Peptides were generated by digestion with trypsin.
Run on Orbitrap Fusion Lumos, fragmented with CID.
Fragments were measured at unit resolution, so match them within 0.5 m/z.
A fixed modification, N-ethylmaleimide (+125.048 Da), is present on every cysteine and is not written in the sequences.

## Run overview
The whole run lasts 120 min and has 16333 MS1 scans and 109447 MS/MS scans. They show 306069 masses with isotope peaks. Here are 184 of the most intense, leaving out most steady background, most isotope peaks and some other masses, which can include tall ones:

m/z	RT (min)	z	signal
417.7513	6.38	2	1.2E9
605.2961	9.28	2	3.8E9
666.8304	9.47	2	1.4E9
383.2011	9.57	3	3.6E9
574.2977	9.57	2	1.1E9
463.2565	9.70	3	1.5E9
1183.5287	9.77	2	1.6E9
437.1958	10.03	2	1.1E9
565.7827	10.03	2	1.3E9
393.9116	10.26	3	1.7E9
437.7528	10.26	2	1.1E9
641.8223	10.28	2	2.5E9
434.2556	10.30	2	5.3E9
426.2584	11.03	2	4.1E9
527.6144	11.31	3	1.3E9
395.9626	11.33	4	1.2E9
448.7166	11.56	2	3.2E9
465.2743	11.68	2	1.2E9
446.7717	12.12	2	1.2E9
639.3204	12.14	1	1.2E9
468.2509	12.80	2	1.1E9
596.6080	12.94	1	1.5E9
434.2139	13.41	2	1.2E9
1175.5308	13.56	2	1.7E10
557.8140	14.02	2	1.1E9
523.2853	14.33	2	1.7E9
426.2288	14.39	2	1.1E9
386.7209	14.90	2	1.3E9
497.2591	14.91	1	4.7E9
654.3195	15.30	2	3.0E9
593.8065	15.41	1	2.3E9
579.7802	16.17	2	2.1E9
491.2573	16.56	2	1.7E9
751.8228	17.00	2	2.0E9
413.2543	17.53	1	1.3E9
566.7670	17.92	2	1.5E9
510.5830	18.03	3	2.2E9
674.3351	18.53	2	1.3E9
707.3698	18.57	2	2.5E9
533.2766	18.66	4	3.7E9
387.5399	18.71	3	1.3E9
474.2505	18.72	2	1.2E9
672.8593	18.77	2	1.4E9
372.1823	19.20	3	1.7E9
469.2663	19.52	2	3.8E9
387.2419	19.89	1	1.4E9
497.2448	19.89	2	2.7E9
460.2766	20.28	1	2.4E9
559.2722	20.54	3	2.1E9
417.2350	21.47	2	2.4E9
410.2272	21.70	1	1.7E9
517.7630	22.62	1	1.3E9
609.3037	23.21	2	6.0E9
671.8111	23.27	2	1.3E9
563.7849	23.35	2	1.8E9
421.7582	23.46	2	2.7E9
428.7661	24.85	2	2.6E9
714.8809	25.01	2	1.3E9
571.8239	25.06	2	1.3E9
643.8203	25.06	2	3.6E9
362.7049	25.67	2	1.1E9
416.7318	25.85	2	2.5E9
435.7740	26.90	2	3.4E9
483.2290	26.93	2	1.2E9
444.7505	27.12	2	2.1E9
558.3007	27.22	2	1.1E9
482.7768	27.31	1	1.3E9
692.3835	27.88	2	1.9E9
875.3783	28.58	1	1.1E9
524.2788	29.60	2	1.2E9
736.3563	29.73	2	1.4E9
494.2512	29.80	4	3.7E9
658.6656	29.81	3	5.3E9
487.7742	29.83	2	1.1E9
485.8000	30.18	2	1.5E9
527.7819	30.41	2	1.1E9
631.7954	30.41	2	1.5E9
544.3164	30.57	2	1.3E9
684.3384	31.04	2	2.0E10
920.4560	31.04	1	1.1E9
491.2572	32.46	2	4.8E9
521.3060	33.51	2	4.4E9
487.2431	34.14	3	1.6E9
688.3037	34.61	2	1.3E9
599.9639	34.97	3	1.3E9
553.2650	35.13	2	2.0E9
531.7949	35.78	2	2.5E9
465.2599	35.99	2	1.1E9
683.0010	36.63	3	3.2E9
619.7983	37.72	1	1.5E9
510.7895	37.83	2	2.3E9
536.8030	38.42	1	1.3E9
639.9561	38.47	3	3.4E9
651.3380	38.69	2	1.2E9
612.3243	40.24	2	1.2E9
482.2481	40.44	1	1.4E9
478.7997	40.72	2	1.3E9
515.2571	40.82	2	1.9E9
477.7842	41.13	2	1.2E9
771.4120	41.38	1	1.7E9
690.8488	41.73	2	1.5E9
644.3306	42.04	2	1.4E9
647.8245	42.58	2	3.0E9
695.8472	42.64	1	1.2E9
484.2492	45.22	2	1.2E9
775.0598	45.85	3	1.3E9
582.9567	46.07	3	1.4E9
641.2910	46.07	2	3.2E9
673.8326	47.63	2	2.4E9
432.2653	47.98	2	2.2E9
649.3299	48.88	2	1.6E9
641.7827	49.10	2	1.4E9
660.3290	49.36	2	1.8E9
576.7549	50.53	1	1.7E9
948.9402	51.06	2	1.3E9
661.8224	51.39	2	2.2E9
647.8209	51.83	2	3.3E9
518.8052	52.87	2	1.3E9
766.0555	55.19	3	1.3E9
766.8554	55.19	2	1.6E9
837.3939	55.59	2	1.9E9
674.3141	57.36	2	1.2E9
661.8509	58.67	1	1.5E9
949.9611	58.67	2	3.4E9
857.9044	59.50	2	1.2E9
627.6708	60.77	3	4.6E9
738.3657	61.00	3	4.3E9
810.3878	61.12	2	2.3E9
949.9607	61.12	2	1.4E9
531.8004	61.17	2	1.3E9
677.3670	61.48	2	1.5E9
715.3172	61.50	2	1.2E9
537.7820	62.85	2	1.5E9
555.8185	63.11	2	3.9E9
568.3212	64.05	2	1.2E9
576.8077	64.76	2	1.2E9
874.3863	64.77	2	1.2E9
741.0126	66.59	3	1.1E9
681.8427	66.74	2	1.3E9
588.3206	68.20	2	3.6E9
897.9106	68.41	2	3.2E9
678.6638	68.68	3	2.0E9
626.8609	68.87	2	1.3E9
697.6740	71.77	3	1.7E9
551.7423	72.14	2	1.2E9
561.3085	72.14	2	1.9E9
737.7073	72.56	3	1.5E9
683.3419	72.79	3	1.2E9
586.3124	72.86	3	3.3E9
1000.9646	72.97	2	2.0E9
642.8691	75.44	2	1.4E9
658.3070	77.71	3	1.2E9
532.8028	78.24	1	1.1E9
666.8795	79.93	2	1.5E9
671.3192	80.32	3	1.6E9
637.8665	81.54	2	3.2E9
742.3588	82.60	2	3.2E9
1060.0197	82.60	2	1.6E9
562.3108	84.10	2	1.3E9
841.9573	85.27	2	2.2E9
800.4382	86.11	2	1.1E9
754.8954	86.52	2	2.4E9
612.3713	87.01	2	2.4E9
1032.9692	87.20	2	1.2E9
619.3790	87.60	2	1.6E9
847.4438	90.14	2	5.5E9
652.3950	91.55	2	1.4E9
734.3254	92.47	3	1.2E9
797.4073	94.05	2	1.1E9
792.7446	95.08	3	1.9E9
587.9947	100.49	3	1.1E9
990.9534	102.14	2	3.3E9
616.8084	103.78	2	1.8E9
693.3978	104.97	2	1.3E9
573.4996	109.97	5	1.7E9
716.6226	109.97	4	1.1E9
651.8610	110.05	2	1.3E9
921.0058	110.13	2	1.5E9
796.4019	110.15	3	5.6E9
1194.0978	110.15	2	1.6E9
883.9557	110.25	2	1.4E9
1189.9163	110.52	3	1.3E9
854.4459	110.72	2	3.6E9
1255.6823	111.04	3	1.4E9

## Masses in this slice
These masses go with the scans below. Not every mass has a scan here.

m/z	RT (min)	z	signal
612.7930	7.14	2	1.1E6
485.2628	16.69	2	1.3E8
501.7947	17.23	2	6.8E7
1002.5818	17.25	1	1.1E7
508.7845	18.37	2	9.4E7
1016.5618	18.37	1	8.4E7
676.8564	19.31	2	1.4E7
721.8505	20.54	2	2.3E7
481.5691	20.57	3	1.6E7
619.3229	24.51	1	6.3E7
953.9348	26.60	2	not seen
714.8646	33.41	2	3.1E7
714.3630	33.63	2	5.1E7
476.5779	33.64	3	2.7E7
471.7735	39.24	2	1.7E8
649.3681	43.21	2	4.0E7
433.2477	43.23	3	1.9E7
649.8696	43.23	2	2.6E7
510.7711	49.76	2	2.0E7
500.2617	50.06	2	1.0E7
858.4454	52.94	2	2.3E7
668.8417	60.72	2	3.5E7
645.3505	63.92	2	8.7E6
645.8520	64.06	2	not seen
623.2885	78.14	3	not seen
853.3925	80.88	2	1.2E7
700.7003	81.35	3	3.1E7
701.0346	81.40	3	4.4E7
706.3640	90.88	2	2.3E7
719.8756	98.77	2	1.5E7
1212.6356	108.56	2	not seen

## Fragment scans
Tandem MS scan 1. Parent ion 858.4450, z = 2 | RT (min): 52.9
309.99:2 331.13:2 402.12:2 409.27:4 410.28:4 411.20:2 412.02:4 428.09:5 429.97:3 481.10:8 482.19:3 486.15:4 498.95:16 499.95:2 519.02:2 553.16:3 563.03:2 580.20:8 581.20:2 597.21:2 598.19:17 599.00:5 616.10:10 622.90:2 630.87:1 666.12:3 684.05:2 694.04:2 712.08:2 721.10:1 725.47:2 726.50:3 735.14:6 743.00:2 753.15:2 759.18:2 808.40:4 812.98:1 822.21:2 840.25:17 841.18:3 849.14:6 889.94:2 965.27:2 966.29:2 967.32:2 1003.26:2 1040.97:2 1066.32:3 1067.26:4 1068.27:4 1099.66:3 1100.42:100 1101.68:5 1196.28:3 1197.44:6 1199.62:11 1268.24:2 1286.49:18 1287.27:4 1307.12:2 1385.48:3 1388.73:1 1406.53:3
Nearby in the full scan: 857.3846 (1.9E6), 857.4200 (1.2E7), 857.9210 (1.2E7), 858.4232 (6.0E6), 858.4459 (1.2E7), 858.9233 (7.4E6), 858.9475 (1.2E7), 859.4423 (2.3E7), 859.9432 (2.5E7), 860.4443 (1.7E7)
Identified fragments: y9 = 1100.42, y11 = 1286.49, b7-18 = 598.19, b6-18 = 498.95, y10 = 1199.62, b7 = 616.10, y4-17 = 481.10, b5-18 = 412.02, b5 = 429.97, y12 = 1385.48, y4-17 13C = 482.19, b14 = 1406.53, a5 = 402.12, b6-18 13C = 499.95, y2 = 309.99
Possible peptides: {"TTGAVSVPIYQTSTYK": "confident, 99%"}

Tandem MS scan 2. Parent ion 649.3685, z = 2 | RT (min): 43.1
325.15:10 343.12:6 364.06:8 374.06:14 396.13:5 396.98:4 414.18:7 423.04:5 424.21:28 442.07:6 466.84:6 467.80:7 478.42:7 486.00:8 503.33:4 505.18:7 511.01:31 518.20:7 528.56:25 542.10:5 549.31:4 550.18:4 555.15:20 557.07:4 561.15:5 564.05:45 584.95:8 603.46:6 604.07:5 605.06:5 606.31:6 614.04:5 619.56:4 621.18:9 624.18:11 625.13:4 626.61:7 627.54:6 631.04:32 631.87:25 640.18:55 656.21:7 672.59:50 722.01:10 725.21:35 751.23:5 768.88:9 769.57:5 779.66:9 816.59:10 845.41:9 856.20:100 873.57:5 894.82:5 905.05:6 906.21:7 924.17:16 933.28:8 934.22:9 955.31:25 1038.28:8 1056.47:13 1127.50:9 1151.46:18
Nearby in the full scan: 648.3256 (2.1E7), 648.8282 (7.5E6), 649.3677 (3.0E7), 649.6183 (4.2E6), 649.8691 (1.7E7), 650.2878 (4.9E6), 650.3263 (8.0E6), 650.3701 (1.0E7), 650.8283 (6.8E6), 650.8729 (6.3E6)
Identified fragments: y7 = 856.20, parent-18(2+) = 640.18, y10(2+) = 564.05, y6 = 725.21, y4 = 511.01, b5-18 = 424.21, y9(2+) = 528.56, y8 = 955.31, b6-18 = 555.15, b11 = 1151.46, b9 = 924.17, y3 = 374.06, y9 = 1056.47, y5 = 624.18, b4-18 = 325.15, y10 = 1127.50, y11(2+) = 621.18, b7-18 = 656.21, a5 = 414.18, b9-18 = 906.21, b4 = 343.12, b5 = 442.07, y5 13C = 625.13
Possible peptides: {"GIATVMTIHNLK": "confident, 99%"}

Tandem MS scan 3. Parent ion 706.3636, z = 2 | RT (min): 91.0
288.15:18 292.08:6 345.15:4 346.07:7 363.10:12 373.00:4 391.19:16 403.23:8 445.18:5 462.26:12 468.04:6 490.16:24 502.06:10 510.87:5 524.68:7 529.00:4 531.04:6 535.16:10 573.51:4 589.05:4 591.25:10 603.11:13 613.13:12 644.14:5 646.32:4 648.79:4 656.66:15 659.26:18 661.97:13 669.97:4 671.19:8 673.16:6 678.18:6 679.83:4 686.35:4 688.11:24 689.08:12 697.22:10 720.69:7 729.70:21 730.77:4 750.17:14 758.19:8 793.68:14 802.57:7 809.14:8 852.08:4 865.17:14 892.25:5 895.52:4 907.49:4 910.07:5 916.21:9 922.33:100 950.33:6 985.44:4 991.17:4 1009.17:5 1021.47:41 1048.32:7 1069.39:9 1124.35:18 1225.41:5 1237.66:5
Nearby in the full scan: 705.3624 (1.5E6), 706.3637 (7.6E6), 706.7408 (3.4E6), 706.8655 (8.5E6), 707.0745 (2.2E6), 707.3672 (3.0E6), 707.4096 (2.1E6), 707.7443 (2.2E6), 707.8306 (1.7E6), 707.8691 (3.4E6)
Identified fragments: y8 = 922.33, y9 = 1021.47, b5 = 490.16, b11 = 1124.35, y2 = 288.15, b4 = 391.19, y12(2+) = 656.66, y7 = 865.17, y6 = 750.17, y5 = 603.11, b7 = 661.97, y11(2+) = 613.13, a4 = 363.10, y4 = 502.06, parent-18(2+) = 697.22, y3 = 403.23, b8 = 809.14, b7-18 = 644.14, b9-18 = 892.25, b10 = 1009.17, y11 = 1225.41, b6-18 = 529.00, b4-18 = 373.00
Possible peptides: {"VSGFVGDFTVDIR": "confident, 99%"}

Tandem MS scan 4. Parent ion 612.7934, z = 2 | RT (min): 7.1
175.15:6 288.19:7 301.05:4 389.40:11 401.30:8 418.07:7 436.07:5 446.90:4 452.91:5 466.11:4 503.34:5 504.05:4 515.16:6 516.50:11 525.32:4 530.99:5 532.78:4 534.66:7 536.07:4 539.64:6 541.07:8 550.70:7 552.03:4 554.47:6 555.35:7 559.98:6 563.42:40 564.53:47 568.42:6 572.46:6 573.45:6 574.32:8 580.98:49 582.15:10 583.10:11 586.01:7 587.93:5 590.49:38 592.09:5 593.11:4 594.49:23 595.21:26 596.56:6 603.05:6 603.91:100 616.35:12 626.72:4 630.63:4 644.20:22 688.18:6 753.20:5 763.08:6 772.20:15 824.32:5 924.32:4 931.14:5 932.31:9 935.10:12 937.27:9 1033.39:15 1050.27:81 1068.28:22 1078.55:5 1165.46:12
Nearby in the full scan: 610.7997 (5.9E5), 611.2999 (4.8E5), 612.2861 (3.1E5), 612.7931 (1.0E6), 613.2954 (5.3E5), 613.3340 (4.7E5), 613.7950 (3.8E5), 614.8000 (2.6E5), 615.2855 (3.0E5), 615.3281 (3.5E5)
Identified fragments: parent-18(2+) = 603.91, b8 = 1050.27, y4 = 580.98, b5 = 644.20, y8 = 1068.28, b8-17 = 1033.39, b6 = 772.20, y4 13C = 582.15, y7 = 937.27, y8(2+) = 534.66, b4 = 515.16, y3 = 452.91, y6 = 824.32, y3-17 = 436.07
Possible peptides: {"RMINEQYDR": "confident, 99%"}

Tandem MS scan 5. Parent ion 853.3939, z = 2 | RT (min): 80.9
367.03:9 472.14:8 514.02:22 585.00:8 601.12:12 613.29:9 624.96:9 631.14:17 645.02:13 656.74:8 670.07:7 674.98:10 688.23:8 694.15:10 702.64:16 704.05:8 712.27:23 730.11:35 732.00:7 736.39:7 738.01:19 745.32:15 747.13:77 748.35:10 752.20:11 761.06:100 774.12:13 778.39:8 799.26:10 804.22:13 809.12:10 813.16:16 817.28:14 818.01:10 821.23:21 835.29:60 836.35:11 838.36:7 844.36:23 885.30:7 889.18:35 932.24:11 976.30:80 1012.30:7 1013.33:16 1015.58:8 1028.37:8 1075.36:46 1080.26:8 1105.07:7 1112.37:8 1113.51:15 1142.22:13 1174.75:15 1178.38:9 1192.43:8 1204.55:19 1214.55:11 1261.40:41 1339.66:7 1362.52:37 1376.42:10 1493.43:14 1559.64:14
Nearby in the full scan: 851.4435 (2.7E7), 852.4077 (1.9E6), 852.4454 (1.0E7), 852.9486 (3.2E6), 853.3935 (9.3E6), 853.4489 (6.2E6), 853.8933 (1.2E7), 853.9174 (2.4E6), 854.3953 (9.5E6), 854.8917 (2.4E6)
Identified fragments: y8 = 976.30, y13(2+) = 747.13, y9 = 1075.36, y11 = 1261.40, y12 = 1362.52, y7 = 889.18, b7 = 730.11, b7-18 = 712.27, parent-18(2+) = 844.36, y4 = 514.02, y10 = 1204.55, b6 = 631.14, y13 = 1493.43, b14 = 1559.64, b8 = 817.28, y5 = 645.02, y6 = 774.12, b9 = 932.24, b8-18 = 799.26, b6-18 = 613.29, y3 = 367.03, b11 = 1192.43, b12 = 1339.66
Possible peptides: {"VLMTGEVSDEMFGYK": "confident, 99%"}

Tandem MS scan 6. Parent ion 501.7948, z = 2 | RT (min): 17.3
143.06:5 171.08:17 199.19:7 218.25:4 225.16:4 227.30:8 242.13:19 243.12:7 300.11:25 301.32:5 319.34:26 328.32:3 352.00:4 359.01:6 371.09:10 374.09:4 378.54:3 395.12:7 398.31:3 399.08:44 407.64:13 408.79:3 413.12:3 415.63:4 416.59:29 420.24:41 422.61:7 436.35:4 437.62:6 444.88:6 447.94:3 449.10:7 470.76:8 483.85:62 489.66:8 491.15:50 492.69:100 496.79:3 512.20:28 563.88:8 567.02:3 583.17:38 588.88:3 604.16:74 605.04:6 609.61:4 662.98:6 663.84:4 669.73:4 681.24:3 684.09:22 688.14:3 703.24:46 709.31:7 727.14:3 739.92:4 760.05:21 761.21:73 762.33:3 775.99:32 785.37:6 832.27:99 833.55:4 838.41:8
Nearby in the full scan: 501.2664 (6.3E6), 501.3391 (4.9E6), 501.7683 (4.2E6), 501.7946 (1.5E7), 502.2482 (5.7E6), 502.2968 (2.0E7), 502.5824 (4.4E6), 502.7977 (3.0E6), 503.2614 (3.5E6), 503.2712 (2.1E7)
Identified fragments: parent-18(2+) = 492.69, y8 = 832.27, y6 = 604.16, y5 = 491.15, y7 = 703.24, b4 = 399.08, y4 = 420.24, b6 = 583.17, y8(2+) = 416.59, b5 = 512.20, y3 = 319.34, b3 = 300.11, b7 = 684.09, b2 = 171.08, y8-18(2+) = 407.64, a4 = 371.09, b9-18 = 838.41, b8 = 785.37, y6 13C = 605.04, a2 = 143.06
Possible peptides: {"AVEVIATTAK": "confident, 99%"}

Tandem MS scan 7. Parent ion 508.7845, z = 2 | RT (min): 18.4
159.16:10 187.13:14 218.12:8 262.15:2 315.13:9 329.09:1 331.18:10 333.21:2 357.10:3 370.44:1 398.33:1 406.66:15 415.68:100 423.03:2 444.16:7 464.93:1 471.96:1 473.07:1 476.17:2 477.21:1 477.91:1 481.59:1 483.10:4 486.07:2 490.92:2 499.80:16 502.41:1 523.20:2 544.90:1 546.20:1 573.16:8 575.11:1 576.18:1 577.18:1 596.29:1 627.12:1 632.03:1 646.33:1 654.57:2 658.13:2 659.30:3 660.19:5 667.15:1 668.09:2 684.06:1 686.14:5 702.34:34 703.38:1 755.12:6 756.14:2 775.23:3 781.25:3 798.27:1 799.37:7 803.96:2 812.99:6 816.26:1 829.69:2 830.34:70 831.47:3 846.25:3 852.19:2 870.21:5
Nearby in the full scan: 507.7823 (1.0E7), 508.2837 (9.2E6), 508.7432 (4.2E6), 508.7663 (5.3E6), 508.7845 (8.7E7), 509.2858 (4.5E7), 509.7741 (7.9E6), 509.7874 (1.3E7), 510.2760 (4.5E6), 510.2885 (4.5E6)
Identified fragments: y7(2+) = 415.68, y7 = 830.34, y6 = 702.34, parent-18(2+) = 499.80, y7-18(2+) = 406.66, b2 = 187.13, a2 = 159.16, y3 = 331.18, b3 = 315.13, y2 = 218.12, b5 = 573.16, b7 = 799.37, b6 = 686.14, y7 13C = 831.47, y6 13C = 703.38
Possible peptides: {"SVQEEIIAK": "confident, 99%"}

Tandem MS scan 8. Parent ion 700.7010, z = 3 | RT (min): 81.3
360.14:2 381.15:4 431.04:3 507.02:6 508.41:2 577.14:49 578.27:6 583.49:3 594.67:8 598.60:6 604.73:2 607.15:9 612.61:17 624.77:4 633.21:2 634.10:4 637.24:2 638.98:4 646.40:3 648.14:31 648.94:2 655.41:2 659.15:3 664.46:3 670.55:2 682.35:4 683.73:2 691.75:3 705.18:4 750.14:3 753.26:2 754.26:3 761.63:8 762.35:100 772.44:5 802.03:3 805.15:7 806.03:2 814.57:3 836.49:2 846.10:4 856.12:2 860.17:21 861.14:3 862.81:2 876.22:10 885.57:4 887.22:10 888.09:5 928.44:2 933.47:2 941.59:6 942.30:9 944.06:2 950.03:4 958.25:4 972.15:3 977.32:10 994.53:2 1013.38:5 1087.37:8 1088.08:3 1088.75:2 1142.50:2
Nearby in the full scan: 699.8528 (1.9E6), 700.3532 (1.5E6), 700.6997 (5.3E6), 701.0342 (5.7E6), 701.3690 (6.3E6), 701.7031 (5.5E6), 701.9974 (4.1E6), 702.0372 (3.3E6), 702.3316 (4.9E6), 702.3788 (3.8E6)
Identified fragments: b15(2+) = 762.35, y5 = 577.14, b13(2+) = 648.14, b17(2+) = 860.17, b12(2+) = 612.61, y8 = 876.22, b9 = 887.22, b19(2+) = 977.32, y11(2+) = 607.15, b18(2+) = 942.30, b11 = 1087.37, y7 = 805.15, y5 13C = 578.27, y9 = 1013.38, b9 13C = 888.09, b10 = 958.25, y3 = 381.15, b7 = 659.15, y10 = 1142.50, y7 13C = 806.03, y18(2+) = 944.06
Possible peptides: {"RGGIAGFIDAEHALDPVYAK": "confident, 99%"}

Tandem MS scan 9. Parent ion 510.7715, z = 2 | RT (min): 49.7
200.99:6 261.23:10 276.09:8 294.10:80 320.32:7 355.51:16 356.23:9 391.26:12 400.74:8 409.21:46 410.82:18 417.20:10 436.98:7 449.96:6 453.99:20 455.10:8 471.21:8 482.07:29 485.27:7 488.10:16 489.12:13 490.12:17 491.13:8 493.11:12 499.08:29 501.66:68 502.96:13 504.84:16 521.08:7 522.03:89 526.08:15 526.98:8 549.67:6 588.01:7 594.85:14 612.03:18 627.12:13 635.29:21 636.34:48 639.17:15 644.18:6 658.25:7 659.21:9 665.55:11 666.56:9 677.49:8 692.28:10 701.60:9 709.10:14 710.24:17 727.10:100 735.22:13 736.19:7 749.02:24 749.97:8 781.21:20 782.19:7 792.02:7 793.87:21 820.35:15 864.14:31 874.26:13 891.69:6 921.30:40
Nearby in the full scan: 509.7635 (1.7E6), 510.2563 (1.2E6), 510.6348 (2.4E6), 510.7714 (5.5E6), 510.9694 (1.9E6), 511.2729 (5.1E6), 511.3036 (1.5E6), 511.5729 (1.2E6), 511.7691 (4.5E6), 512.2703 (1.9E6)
Identified fragments: b7 = 727.10, y4 = 522.03, y2 = 294.10, parent-18(2+) = 501.66, y3 = 409.21, y8 = 921.30, y7 = 864.14, b5 = 499.08, b5-17 = 482.07, y5 = 635.29, b6 = 612.03, b7-17 = 710.24, b7-18 = 709.10, b8 = 874.26, y2-18 = 276.09
Possible peptides: {"VGDNIIDFK": "confident, 99%"}

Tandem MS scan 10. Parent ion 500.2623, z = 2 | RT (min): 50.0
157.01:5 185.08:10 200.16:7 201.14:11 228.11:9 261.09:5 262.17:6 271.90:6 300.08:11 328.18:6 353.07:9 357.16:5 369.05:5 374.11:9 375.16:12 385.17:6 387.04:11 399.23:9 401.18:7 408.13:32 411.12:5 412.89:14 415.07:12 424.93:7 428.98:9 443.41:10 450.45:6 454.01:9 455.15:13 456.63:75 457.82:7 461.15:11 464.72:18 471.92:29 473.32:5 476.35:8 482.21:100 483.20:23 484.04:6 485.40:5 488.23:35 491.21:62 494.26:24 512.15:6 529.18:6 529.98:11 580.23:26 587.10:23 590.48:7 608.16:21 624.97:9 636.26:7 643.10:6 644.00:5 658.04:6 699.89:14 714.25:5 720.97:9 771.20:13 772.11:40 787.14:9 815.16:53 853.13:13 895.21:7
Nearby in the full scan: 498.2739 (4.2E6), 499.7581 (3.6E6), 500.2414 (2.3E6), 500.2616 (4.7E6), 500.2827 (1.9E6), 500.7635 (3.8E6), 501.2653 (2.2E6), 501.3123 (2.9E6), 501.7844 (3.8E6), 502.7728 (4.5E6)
Identified fragments: y7(2+) = 456.63, parent-18(2+) = 491.21, y6 = 815.16, y4 = 488.23, y6(2+) = 408.13, y5 = 587.10, b3 = 412.89, b7 = 853.13, y3 = 375.16, b2 = 185.08, b5 = 624.97, y7-17 = 895.21, b4 = 512.15, a2 = 157.01
Possible peptides: {"SPCVLLDK": "confident, 99%"}

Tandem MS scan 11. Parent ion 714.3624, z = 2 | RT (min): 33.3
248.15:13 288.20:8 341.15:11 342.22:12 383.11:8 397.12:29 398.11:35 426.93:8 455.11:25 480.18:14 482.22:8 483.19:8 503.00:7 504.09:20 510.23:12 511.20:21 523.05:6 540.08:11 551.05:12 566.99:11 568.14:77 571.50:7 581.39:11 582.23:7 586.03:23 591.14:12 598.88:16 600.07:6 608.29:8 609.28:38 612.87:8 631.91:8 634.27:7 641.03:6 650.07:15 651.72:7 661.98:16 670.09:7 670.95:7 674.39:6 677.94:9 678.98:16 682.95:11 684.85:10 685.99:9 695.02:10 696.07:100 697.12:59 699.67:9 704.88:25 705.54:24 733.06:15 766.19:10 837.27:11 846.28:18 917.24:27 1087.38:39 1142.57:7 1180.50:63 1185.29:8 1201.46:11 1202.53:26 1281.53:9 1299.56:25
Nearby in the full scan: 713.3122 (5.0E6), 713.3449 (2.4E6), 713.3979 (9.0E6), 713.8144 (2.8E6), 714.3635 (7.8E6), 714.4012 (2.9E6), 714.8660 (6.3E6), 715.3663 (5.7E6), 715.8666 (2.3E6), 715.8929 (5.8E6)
Identified fragments: b11 = 1180.50, y10 = 1087.38, b4 = 398.11, y8 = 917.24, y11 = 1202.53, y12 = 1299.56, parent-18(2+) = 705.54, b5 = 511.20, y7 = 846.28, y2 = 248.15, y4 = 591.14, b3 = 341.15, b9 = 837.27, b12 = 1281.53
Possible peptides: {"KPDGIALAACDTK": "confident, 99%"}

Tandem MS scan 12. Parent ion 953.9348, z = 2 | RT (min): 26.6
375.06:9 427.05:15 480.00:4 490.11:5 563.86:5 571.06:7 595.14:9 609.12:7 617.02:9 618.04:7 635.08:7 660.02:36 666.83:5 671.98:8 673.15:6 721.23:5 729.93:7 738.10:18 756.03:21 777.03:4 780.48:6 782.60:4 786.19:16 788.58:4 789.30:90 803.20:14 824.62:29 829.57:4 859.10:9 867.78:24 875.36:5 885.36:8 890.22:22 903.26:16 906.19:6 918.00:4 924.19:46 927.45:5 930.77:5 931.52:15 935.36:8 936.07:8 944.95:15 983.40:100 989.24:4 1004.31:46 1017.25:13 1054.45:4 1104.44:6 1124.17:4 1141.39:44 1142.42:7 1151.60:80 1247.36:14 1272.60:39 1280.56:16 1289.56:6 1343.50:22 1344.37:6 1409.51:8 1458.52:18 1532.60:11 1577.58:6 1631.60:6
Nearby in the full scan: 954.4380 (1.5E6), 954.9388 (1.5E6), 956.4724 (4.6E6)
Identified fragments: y9 = 1004.31, y10 = 1141.39, y11 = 1272.60, y15(2+) = 867.78, y12 = 1343.50, y8 = 890.22, y13 = 1458.52, y7-17 or y14(2+) = 786.19, b8 = 903.26, parent-18(2+) = 944.95, y7 = 803.20, b9 = 1017.25, b14 = 1532.60, y3 = 375.06, b6-18 = 617.02, b8-18 = 885.36, b6 = 635.08, y10 13C = 1142.42, y10(2+) = 571.06, y13(2+) = 729.93, b10 = 1104.44, b12 = 1289.56, y12 13C = 1344.37, y4 = 490.11, a8 = 875.36, a9 = 989.24
Possible peptides: {"TAYIDAMHNSGQQDSIR": "confident, 99%"}

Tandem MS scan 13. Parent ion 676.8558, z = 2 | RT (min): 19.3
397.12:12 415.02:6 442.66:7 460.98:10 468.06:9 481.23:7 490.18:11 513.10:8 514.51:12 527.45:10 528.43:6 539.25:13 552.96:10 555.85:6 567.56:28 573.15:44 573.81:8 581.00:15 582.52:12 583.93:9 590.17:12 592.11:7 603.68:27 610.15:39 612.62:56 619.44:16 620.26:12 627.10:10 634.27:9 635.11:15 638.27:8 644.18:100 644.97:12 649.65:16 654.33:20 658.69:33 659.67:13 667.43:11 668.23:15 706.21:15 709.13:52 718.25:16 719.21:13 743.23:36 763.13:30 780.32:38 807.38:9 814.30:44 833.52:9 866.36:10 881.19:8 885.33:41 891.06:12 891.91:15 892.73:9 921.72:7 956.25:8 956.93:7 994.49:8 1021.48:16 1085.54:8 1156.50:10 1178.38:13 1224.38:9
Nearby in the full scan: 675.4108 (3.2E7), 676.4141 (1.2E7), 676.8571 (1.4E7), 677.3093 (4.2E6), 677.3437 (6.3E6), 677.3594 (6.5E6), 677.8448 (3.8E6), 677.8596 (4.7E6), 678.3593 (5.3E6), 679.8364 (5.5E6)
Identified fragments: nothing assigned
Possible peptides: no reliable match

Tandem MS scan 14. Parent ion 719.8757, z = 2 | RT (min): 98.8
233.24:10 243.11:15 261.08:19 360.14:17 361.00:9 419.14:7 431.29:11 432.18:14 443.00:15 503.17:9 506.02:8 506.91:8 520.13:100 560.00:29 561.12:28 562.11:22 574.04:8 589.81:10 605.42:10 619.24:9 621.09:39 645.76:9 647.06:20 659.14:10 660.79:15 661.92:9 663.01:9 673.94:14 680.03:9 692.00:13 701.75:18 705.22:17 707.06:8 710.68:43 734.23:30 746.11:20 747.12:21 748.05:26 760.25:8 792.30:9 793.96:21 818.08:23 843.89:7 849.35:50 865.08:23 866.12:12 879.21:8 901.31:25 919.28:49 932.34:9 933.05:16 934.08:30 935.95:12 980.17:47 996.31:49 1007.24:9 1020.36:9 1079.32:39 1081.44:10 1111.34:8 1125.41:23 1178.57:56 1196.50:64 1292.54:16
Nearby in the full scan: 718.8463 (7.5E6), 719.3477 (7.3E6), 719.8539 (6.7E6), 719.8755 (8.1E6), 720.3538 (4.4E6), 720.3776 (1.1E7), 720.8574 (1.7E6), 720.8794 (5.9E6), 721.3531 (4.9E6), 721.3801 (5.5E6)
Identified fragments: y4 = 520.13, y10 = 1196.50, y7 = 849.35, b8 = 919.28, y8 = 996.31, parent-18(2+) = 710.68, y5 = 621.09, y6 = 734.23, b8-18 = 901.31, y9 = 1125.41, b7 = 818.08, b6 = 705.22, b11 = 1292.54, b2 = 243.11, b4 = 443.00, y4-17 = 503.17
Possible peptides: {"LEAEFDLTPYLK": "confident, 99%"}

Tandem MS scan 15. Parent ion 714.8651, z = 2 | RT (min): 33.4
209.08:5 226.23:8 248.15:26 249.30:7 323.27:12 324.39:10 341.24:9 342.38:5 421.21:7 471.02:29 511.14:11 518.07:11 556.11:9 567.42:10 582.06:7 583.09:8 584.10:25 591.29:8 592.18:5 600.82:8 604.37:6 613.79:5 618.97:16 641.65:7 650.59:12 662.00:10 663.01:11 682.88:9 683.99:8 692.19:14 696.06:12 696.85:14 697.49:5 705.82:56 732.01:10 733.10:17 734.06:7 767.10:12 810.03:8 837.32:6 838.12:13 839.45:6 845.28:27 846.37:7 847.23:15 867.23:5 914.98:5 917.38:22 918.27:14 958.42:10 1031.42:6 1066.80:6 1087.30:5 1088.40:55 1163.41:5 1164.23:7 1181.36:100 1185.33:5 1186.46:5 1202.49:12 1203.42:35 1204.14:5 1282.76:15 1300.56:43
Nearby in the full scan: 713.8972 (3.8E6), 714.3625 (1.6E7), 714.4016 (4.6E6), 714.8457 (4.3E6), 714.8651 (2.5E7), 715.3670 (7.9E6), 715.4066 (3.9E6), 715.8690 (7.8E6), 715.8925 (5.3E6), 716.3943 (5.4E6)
Identified fragments: y2 = 248.15, y8 = 917.38, y6 = 733.10, y8 13C = 918.27, y11 = 1202.49, b3-18 = 323.27, y12(2+) = 650.59, b5 = 511.14, y5 = 662.00, b3 = 341.24, y4 = 591.29, b2 = 226.23, y6 13C = 734.06, b9 = 837.32, y11-17 = 1185.33, b11-17 = 1163.41, y10 = 1087.30, b2-17 = 209.08
Possible peptides: {"KPDGIALAACDTK with an M+1 precursor": "confident, 99%"}

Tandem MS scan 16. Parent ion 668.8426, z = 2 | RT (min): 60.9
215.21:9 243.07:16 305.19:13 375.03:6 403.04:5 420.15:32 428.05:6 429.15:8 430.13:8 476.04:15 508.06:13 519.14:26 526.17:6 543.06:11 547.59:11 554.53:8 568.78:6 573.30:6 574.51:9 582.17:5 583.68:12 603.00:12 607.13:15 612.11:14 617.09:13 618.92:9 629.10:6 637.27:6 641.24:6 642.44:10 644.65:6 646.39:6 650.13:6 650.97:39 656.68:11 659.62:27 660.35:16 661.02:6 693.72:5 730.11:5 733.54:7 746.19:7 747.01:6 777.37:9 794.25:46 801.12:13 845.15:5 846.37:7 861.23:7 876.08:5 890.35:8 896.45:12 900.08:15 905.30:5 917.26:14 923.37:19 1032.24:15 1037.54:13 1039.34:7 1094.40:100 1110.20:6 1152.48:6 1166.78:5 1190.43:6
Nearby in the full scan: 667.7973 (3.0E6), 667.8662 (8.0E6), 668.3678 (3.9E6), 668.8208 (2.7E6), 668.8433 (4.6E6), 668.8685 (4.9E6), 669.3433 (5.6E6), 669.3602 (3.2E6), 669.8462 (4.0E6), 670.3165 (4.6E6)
Identified fragments: parent-18(2+) = 659.62, y9(2+) = 519.14, y5 = 607.13, y4 = 476.04, y9 = 1037.54, b6 = 617.09, y10(2+) = 583.68, y8-18 = 890.35, b4 = 429.15, b8 = 861.23, y3 = 375.03, b7 = 730.11
Possible peptides: {"GIEESTLMTLSR": "confident, 99%"}

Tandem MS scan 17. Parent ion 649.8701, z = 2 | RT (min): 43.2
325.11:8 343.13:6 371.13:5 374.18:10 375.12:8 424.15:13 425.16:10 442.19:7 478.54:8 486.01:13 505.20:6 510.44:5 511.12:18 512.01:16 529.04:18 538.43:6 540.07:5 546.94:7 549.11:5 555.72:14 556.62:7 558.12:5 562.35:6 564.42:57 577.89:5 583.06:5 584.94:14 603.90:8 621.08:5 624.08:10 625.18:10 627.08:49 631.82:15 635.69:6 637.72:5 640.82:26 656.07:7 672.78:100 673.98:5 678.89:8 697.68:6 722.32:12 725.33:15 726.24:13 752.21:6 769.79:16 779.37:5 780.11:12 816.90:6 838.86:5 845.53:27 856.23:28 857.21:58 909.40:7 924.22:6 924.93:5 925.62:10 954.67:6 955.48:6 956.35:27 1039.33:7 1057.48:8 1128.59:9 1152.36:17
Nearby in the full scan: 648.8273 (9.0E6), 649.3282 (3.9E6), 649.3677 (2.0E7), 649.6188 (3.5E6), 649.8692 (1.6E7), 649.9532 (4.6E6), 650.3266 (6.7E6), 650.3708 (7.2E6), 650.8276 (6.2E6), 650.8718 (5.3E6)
Identified fragments: y10(2+) = 564.42, y7 = 856.23, y4 = 511.12, y6 = 725.33, b5-18 = 424.15, y3 = 374.18, y5 = 624.08, b4-18 = 325.11, b7-18 = 656.07, b5 = 442.19, b4 = 343.13, b9 = 924.22
Possible peptides: {"GIATVMTIHNLK with an M+1 precursor": "confident, 98%"}

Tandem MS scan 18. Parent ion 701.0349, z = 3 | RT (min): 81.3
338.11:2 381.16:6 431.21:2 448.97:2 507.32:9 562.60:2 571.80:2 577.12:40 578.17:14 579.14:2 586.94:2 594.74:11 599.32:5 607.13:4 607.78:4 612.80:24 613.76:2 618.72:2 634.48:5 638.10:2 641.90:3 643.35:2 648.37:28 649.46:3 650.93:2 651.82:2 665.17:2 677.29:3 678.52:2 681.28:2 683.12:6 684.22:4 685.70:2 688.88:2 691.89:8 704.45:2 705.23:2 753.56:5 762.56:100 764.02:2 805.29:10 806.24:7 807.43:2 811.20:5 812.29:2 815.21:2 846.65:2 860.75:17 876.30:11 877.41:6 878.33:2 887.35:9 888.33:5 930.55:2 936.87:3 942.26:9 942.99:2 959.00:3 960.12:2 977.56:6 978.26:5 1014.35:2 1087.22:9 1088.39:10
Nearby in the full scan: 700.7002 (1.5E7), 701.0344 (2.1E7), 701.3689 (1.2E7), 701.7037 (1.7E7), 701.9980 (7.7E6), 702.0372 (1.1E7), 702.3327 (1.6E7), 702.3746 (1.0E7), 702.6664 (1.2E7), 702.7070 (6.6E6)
Identified fragments: b15(2+) = 762.56, y5 = 577.12, b13(2+) = 648.37, b12(2+) = 612.80, b17(2+) = 860.75, y5 13C = 578.17, y8 = 876.30, y7 = 805.29, b9 = 887.35, y9(2+) = 507.32, b18(2+) = 942.26, b11 = 1087.22, y8 13C = 877.41, y3 = 381.16, b19(2+) = 977.56, b9 13C = 888.33, y11(2+) = 607.13
Possible peptides: {"RGGIAGFIDAEHALDPVYAK with an M+1 precursor": "confident, 99%"}

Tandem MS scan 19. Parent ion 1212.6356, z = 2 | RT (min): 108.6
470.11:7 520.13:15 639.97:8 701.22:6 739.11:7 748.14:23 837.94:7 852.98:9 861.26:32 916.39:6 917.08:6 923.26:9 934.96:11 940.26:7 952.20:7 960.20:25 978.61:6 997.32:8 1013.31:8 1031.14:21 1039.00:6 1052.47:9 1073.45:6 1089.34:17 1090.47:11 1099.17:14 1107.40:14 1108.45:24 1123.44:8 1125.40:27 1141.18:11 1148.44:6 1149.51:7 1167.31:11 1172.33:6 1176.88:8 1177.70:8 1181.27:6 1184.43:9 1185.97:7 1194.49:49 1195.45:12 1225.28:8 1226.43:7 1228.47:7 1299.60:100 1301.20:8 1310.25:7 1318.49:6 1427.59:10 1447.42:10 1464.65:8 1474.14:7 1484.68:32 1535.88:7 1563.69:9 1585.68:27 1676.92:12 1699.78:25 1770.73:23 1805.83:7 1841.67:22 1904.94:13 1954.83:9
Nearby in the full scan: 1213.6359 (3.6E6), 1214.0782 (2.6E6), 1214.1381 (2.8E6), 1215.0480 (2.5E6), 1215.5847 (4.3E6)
Identified fragments: y11 = 1299.60, a12 = 1194.49, y7 = 861.26, y13 = 1484.68, y14 = 1585.68, b11 = 1125.40, y8 = 960.20, y15 = 1699.78, b11-17 = 1108.45, y6 = 748.14, y16 = 1770.73, y17 = 1841.67, y9 = 1089.34, y4 = 520.13, y20(2+) = 1099.17, b11-18 = 1107.40, b18 = 1904.94, b16 = 1676.92, y9 13C = 1090.47, y12 = 1427.59, b9-17 = 923.26, b15 = 1563.69, y10-18 = 1184.43, y18 = 1954.83, b10 = 997.32, b14 = 1464.65, b9 = 940.26, b4 = 470.11, b17 = 1805.83, b13-17 = 1318.49
Possible peptides: {"LNEILAANTGQPIEVIQ[+0.9840]VDTER": "confident, 98%"}

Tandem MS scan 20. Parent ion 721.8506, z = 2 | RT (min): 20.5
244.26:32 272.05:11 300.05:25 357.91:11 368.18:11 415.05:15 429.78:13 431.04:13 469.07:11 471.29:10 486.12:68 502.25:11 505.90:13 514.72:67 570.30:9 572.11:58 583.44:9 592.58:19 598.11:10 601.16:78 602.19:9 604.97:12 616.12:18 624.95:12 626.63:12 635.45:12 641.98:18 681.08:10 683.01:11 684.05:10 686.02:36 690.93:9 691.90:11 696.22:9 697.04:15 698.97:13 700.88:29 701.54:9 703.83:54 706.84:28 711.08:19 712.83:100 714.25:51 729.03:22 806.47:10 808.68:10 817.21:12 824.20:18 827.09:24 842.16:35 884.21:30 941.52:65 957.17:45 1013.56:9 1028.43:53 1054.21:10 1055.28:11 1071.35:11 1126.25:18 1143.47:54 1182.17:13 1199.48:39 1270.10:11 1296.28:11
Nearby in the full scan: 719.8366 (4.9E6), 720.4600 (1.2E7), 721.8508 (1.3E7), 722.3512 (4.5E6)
Identified fragments: parent-18(2+) = 712.83, y5 = 601.16, y4 = 486.12, y10(2+) = 514.72, y9 = 941.52, y11(2+) = 572.11, y11 = 1143.47, y10 = 1028.43, y6 = 714.25, b9 = 957.17, b11 = 1199.48, y12(2+) = 686.02, b8 = 842.16, y2 = 244.26, y8 = 884.21, b2 = 300.05, b7 = 729.03, b7-18 = 711.08, b8-18 = 824.20, b6 = 616.12, b3 = 415.05, y4-17 = 469.07, b12 = 1296.28, b10 = 1071.35, a2 = 272.05, b4 = 502.25, y9(2+) = 471.29, b6-18 = 598.11, b10-17 = 1054.21, y6-18 = 696.22, y5 13C = 602.19
Possible peptides: {"ACDSGGILDNKPK": "confident, 99%"}

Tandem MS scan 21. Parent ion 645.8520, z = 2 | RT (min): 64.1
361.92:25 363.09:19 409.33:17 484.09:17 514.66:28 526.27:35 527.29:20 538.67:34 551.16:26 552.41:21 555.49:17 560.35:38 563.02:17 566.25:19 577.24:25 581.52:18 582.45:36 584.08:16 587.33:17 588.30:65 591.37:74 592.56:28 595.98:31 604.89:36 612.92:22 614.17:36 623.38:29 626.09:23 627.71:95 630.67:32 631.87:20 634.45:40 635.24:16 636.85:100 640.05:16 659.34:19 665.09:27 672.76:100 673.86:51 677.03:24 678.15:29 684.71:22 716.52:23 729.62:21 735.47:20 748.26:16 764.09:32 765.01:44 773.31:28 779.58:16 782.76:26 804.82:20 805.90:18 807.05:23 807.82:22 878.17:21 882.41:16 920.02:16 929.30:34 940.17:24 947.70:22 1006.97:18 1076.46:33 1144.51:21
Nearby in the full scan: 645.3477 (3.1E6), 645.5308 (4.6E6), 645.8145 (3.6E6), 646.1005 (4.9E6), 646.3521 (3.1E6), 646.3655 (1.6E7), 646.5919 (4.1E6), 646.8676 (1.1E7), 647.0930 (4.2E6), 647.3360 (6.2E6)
Identified fragments: nothing assigned
Possible peptides: unidentified

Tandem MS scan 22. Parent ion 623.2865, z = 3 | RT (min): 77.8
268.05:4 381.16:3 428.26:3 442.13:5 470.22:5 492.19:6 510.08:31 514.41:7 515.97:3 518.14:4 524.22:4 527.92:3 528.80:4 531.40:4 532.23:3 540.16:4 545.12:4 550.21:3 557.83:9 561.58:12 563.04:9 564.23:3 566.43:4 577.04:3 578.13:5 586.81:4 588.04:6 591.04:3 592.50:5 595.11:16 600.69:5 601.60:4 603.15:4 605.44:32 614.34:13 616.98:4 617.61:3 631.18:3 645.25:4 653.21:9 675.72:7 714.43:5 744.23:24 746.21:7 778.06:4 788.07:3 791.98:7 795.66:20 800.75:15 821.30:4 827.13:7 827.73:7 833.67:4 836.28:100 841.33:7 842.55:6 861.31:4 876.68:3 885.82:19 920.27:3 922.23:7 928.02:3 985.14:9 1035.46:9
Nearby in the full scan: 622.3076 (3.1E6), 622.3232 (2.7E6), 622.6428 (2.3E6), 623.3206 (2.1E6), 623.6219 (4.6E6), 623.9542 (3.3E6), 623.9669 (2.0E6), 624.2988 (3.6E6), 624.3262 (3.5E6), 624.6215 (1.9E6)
Identified fragments: y14(2+) = 836.28, y12(2+) = 744.23, b14(2+) = 795.66, y15(2+) = 885.82, y13(2+) = 800.75, y9(2+) = 561.58, y4 = 563.04, b12(2+) = 653.21, y14(3+) = 557.83, y8 = 985.14, y11(2+) = 675.72, b7 = 746.21, b8(2+) = 442.13, b3 = 268.05, b5 = 518.14, b15(2+) = 861.31, y4 13C = 564.23, b4 = 381.16, b6 = 631.18
Possible peptides: {"PVALHLDHGSYDGCMK": "confident, 99%"}

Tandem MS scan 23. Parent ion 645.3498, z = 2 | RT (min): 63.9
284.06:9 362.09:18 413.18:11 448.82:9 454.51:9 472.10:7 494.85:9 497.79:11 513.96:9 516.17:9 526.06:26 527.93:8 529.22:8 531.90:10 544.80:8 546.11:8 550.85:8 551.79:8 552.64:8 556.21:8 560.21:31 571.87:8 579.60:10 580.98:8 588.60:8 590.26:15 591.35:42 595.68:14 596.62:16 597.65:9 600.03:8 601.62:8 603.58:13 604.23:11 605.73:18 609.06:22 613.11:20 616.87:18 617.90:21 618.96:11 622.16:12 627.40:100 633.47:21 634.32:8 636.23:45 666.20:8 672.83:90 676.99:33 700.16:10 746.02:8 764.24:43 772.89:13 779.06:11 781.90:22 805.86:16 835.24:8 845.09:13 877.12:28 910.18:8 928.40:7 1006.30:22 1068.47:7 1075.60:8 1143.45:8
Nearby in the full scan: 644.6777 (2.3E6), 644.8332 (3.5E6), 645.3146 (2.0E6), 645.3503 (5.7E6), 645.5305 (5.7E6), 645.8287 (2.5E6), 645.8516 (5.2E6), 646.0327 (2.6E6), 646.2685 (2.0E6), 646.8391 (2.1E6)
Identified fragments: parent-18(2+) = 636.23, y8 = 764.24, y7 = 676.99, y11(2+) = 560.21, y9 = 877.12, b5 = 526.06, y10 = 1006.30, b6 = 613.11, y12(2+) = 616.87, y4 = 362.09, y6 = 590.26, b4 = 413.18, b7 = 700.16, b3 = 284.06, b12 = 1143.45, b9 = 928.40, b11-18 = 1068.47
Possible peptides: {"GIIELSSDLSAGK": "confident, 99%"}

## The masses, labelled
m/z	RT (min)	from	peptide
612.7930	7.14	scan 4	RMINEQYDR
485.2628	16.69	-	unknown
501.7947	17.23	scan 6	AVEVIATTAK
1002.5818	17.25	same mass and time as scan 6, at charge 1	AVEVIATTAK
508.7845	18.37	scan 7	SVQEEIIAK
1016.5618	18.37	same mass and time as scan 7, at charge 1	SVQEEIIAK
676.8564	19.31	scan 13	unknown
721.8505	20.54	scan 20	ACDSGGILDNKPK
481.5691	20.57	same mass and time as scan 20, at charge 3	ACDSGGILDNKPK
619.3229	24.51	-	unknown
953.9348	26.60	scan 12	TAYIDAMHNSGQQDSIR
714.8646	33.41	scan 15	KPDGIALAACDTK with an M+1 precursor
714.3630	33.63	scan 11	KPDGIALAACDTK
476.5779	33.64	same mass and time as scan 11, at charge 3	KPDGIALAACDTK
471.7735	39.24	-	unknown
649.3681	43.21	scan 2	GIATVMTIHNLK
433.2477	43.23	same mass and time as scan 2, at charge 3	GIATVMTIHNLK
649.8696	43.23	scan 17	GIATVMTIHNLK with an M+1 precursor
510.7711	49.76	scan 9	VGDNIIDFK
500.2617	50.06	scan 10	SPCVLLDK
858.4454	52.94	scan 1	TTGAVSVPIYQTSTYK
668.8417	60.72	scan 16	GIEESTLMTLSR
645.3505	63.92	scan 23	GIIELSSDLSAGK
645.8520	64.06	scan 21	unknown
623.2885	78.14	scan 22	PVALHLDHGSYDGCMK
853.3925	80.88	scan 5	VLMTGEVSDEMFGYK
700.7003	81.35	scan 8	RGGIAGFIDAEHALDPVYAK
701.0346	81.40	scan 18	RGGIAGFIDAEHALDPVYAK with an M+1 precursor
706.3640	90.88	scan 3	VSGFVGDFTVDIR
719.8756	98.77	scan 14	LEAEFDLTPYLK
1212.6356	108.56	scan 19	LNEILAANTGQPIEVIQ[+0.9840]VDTER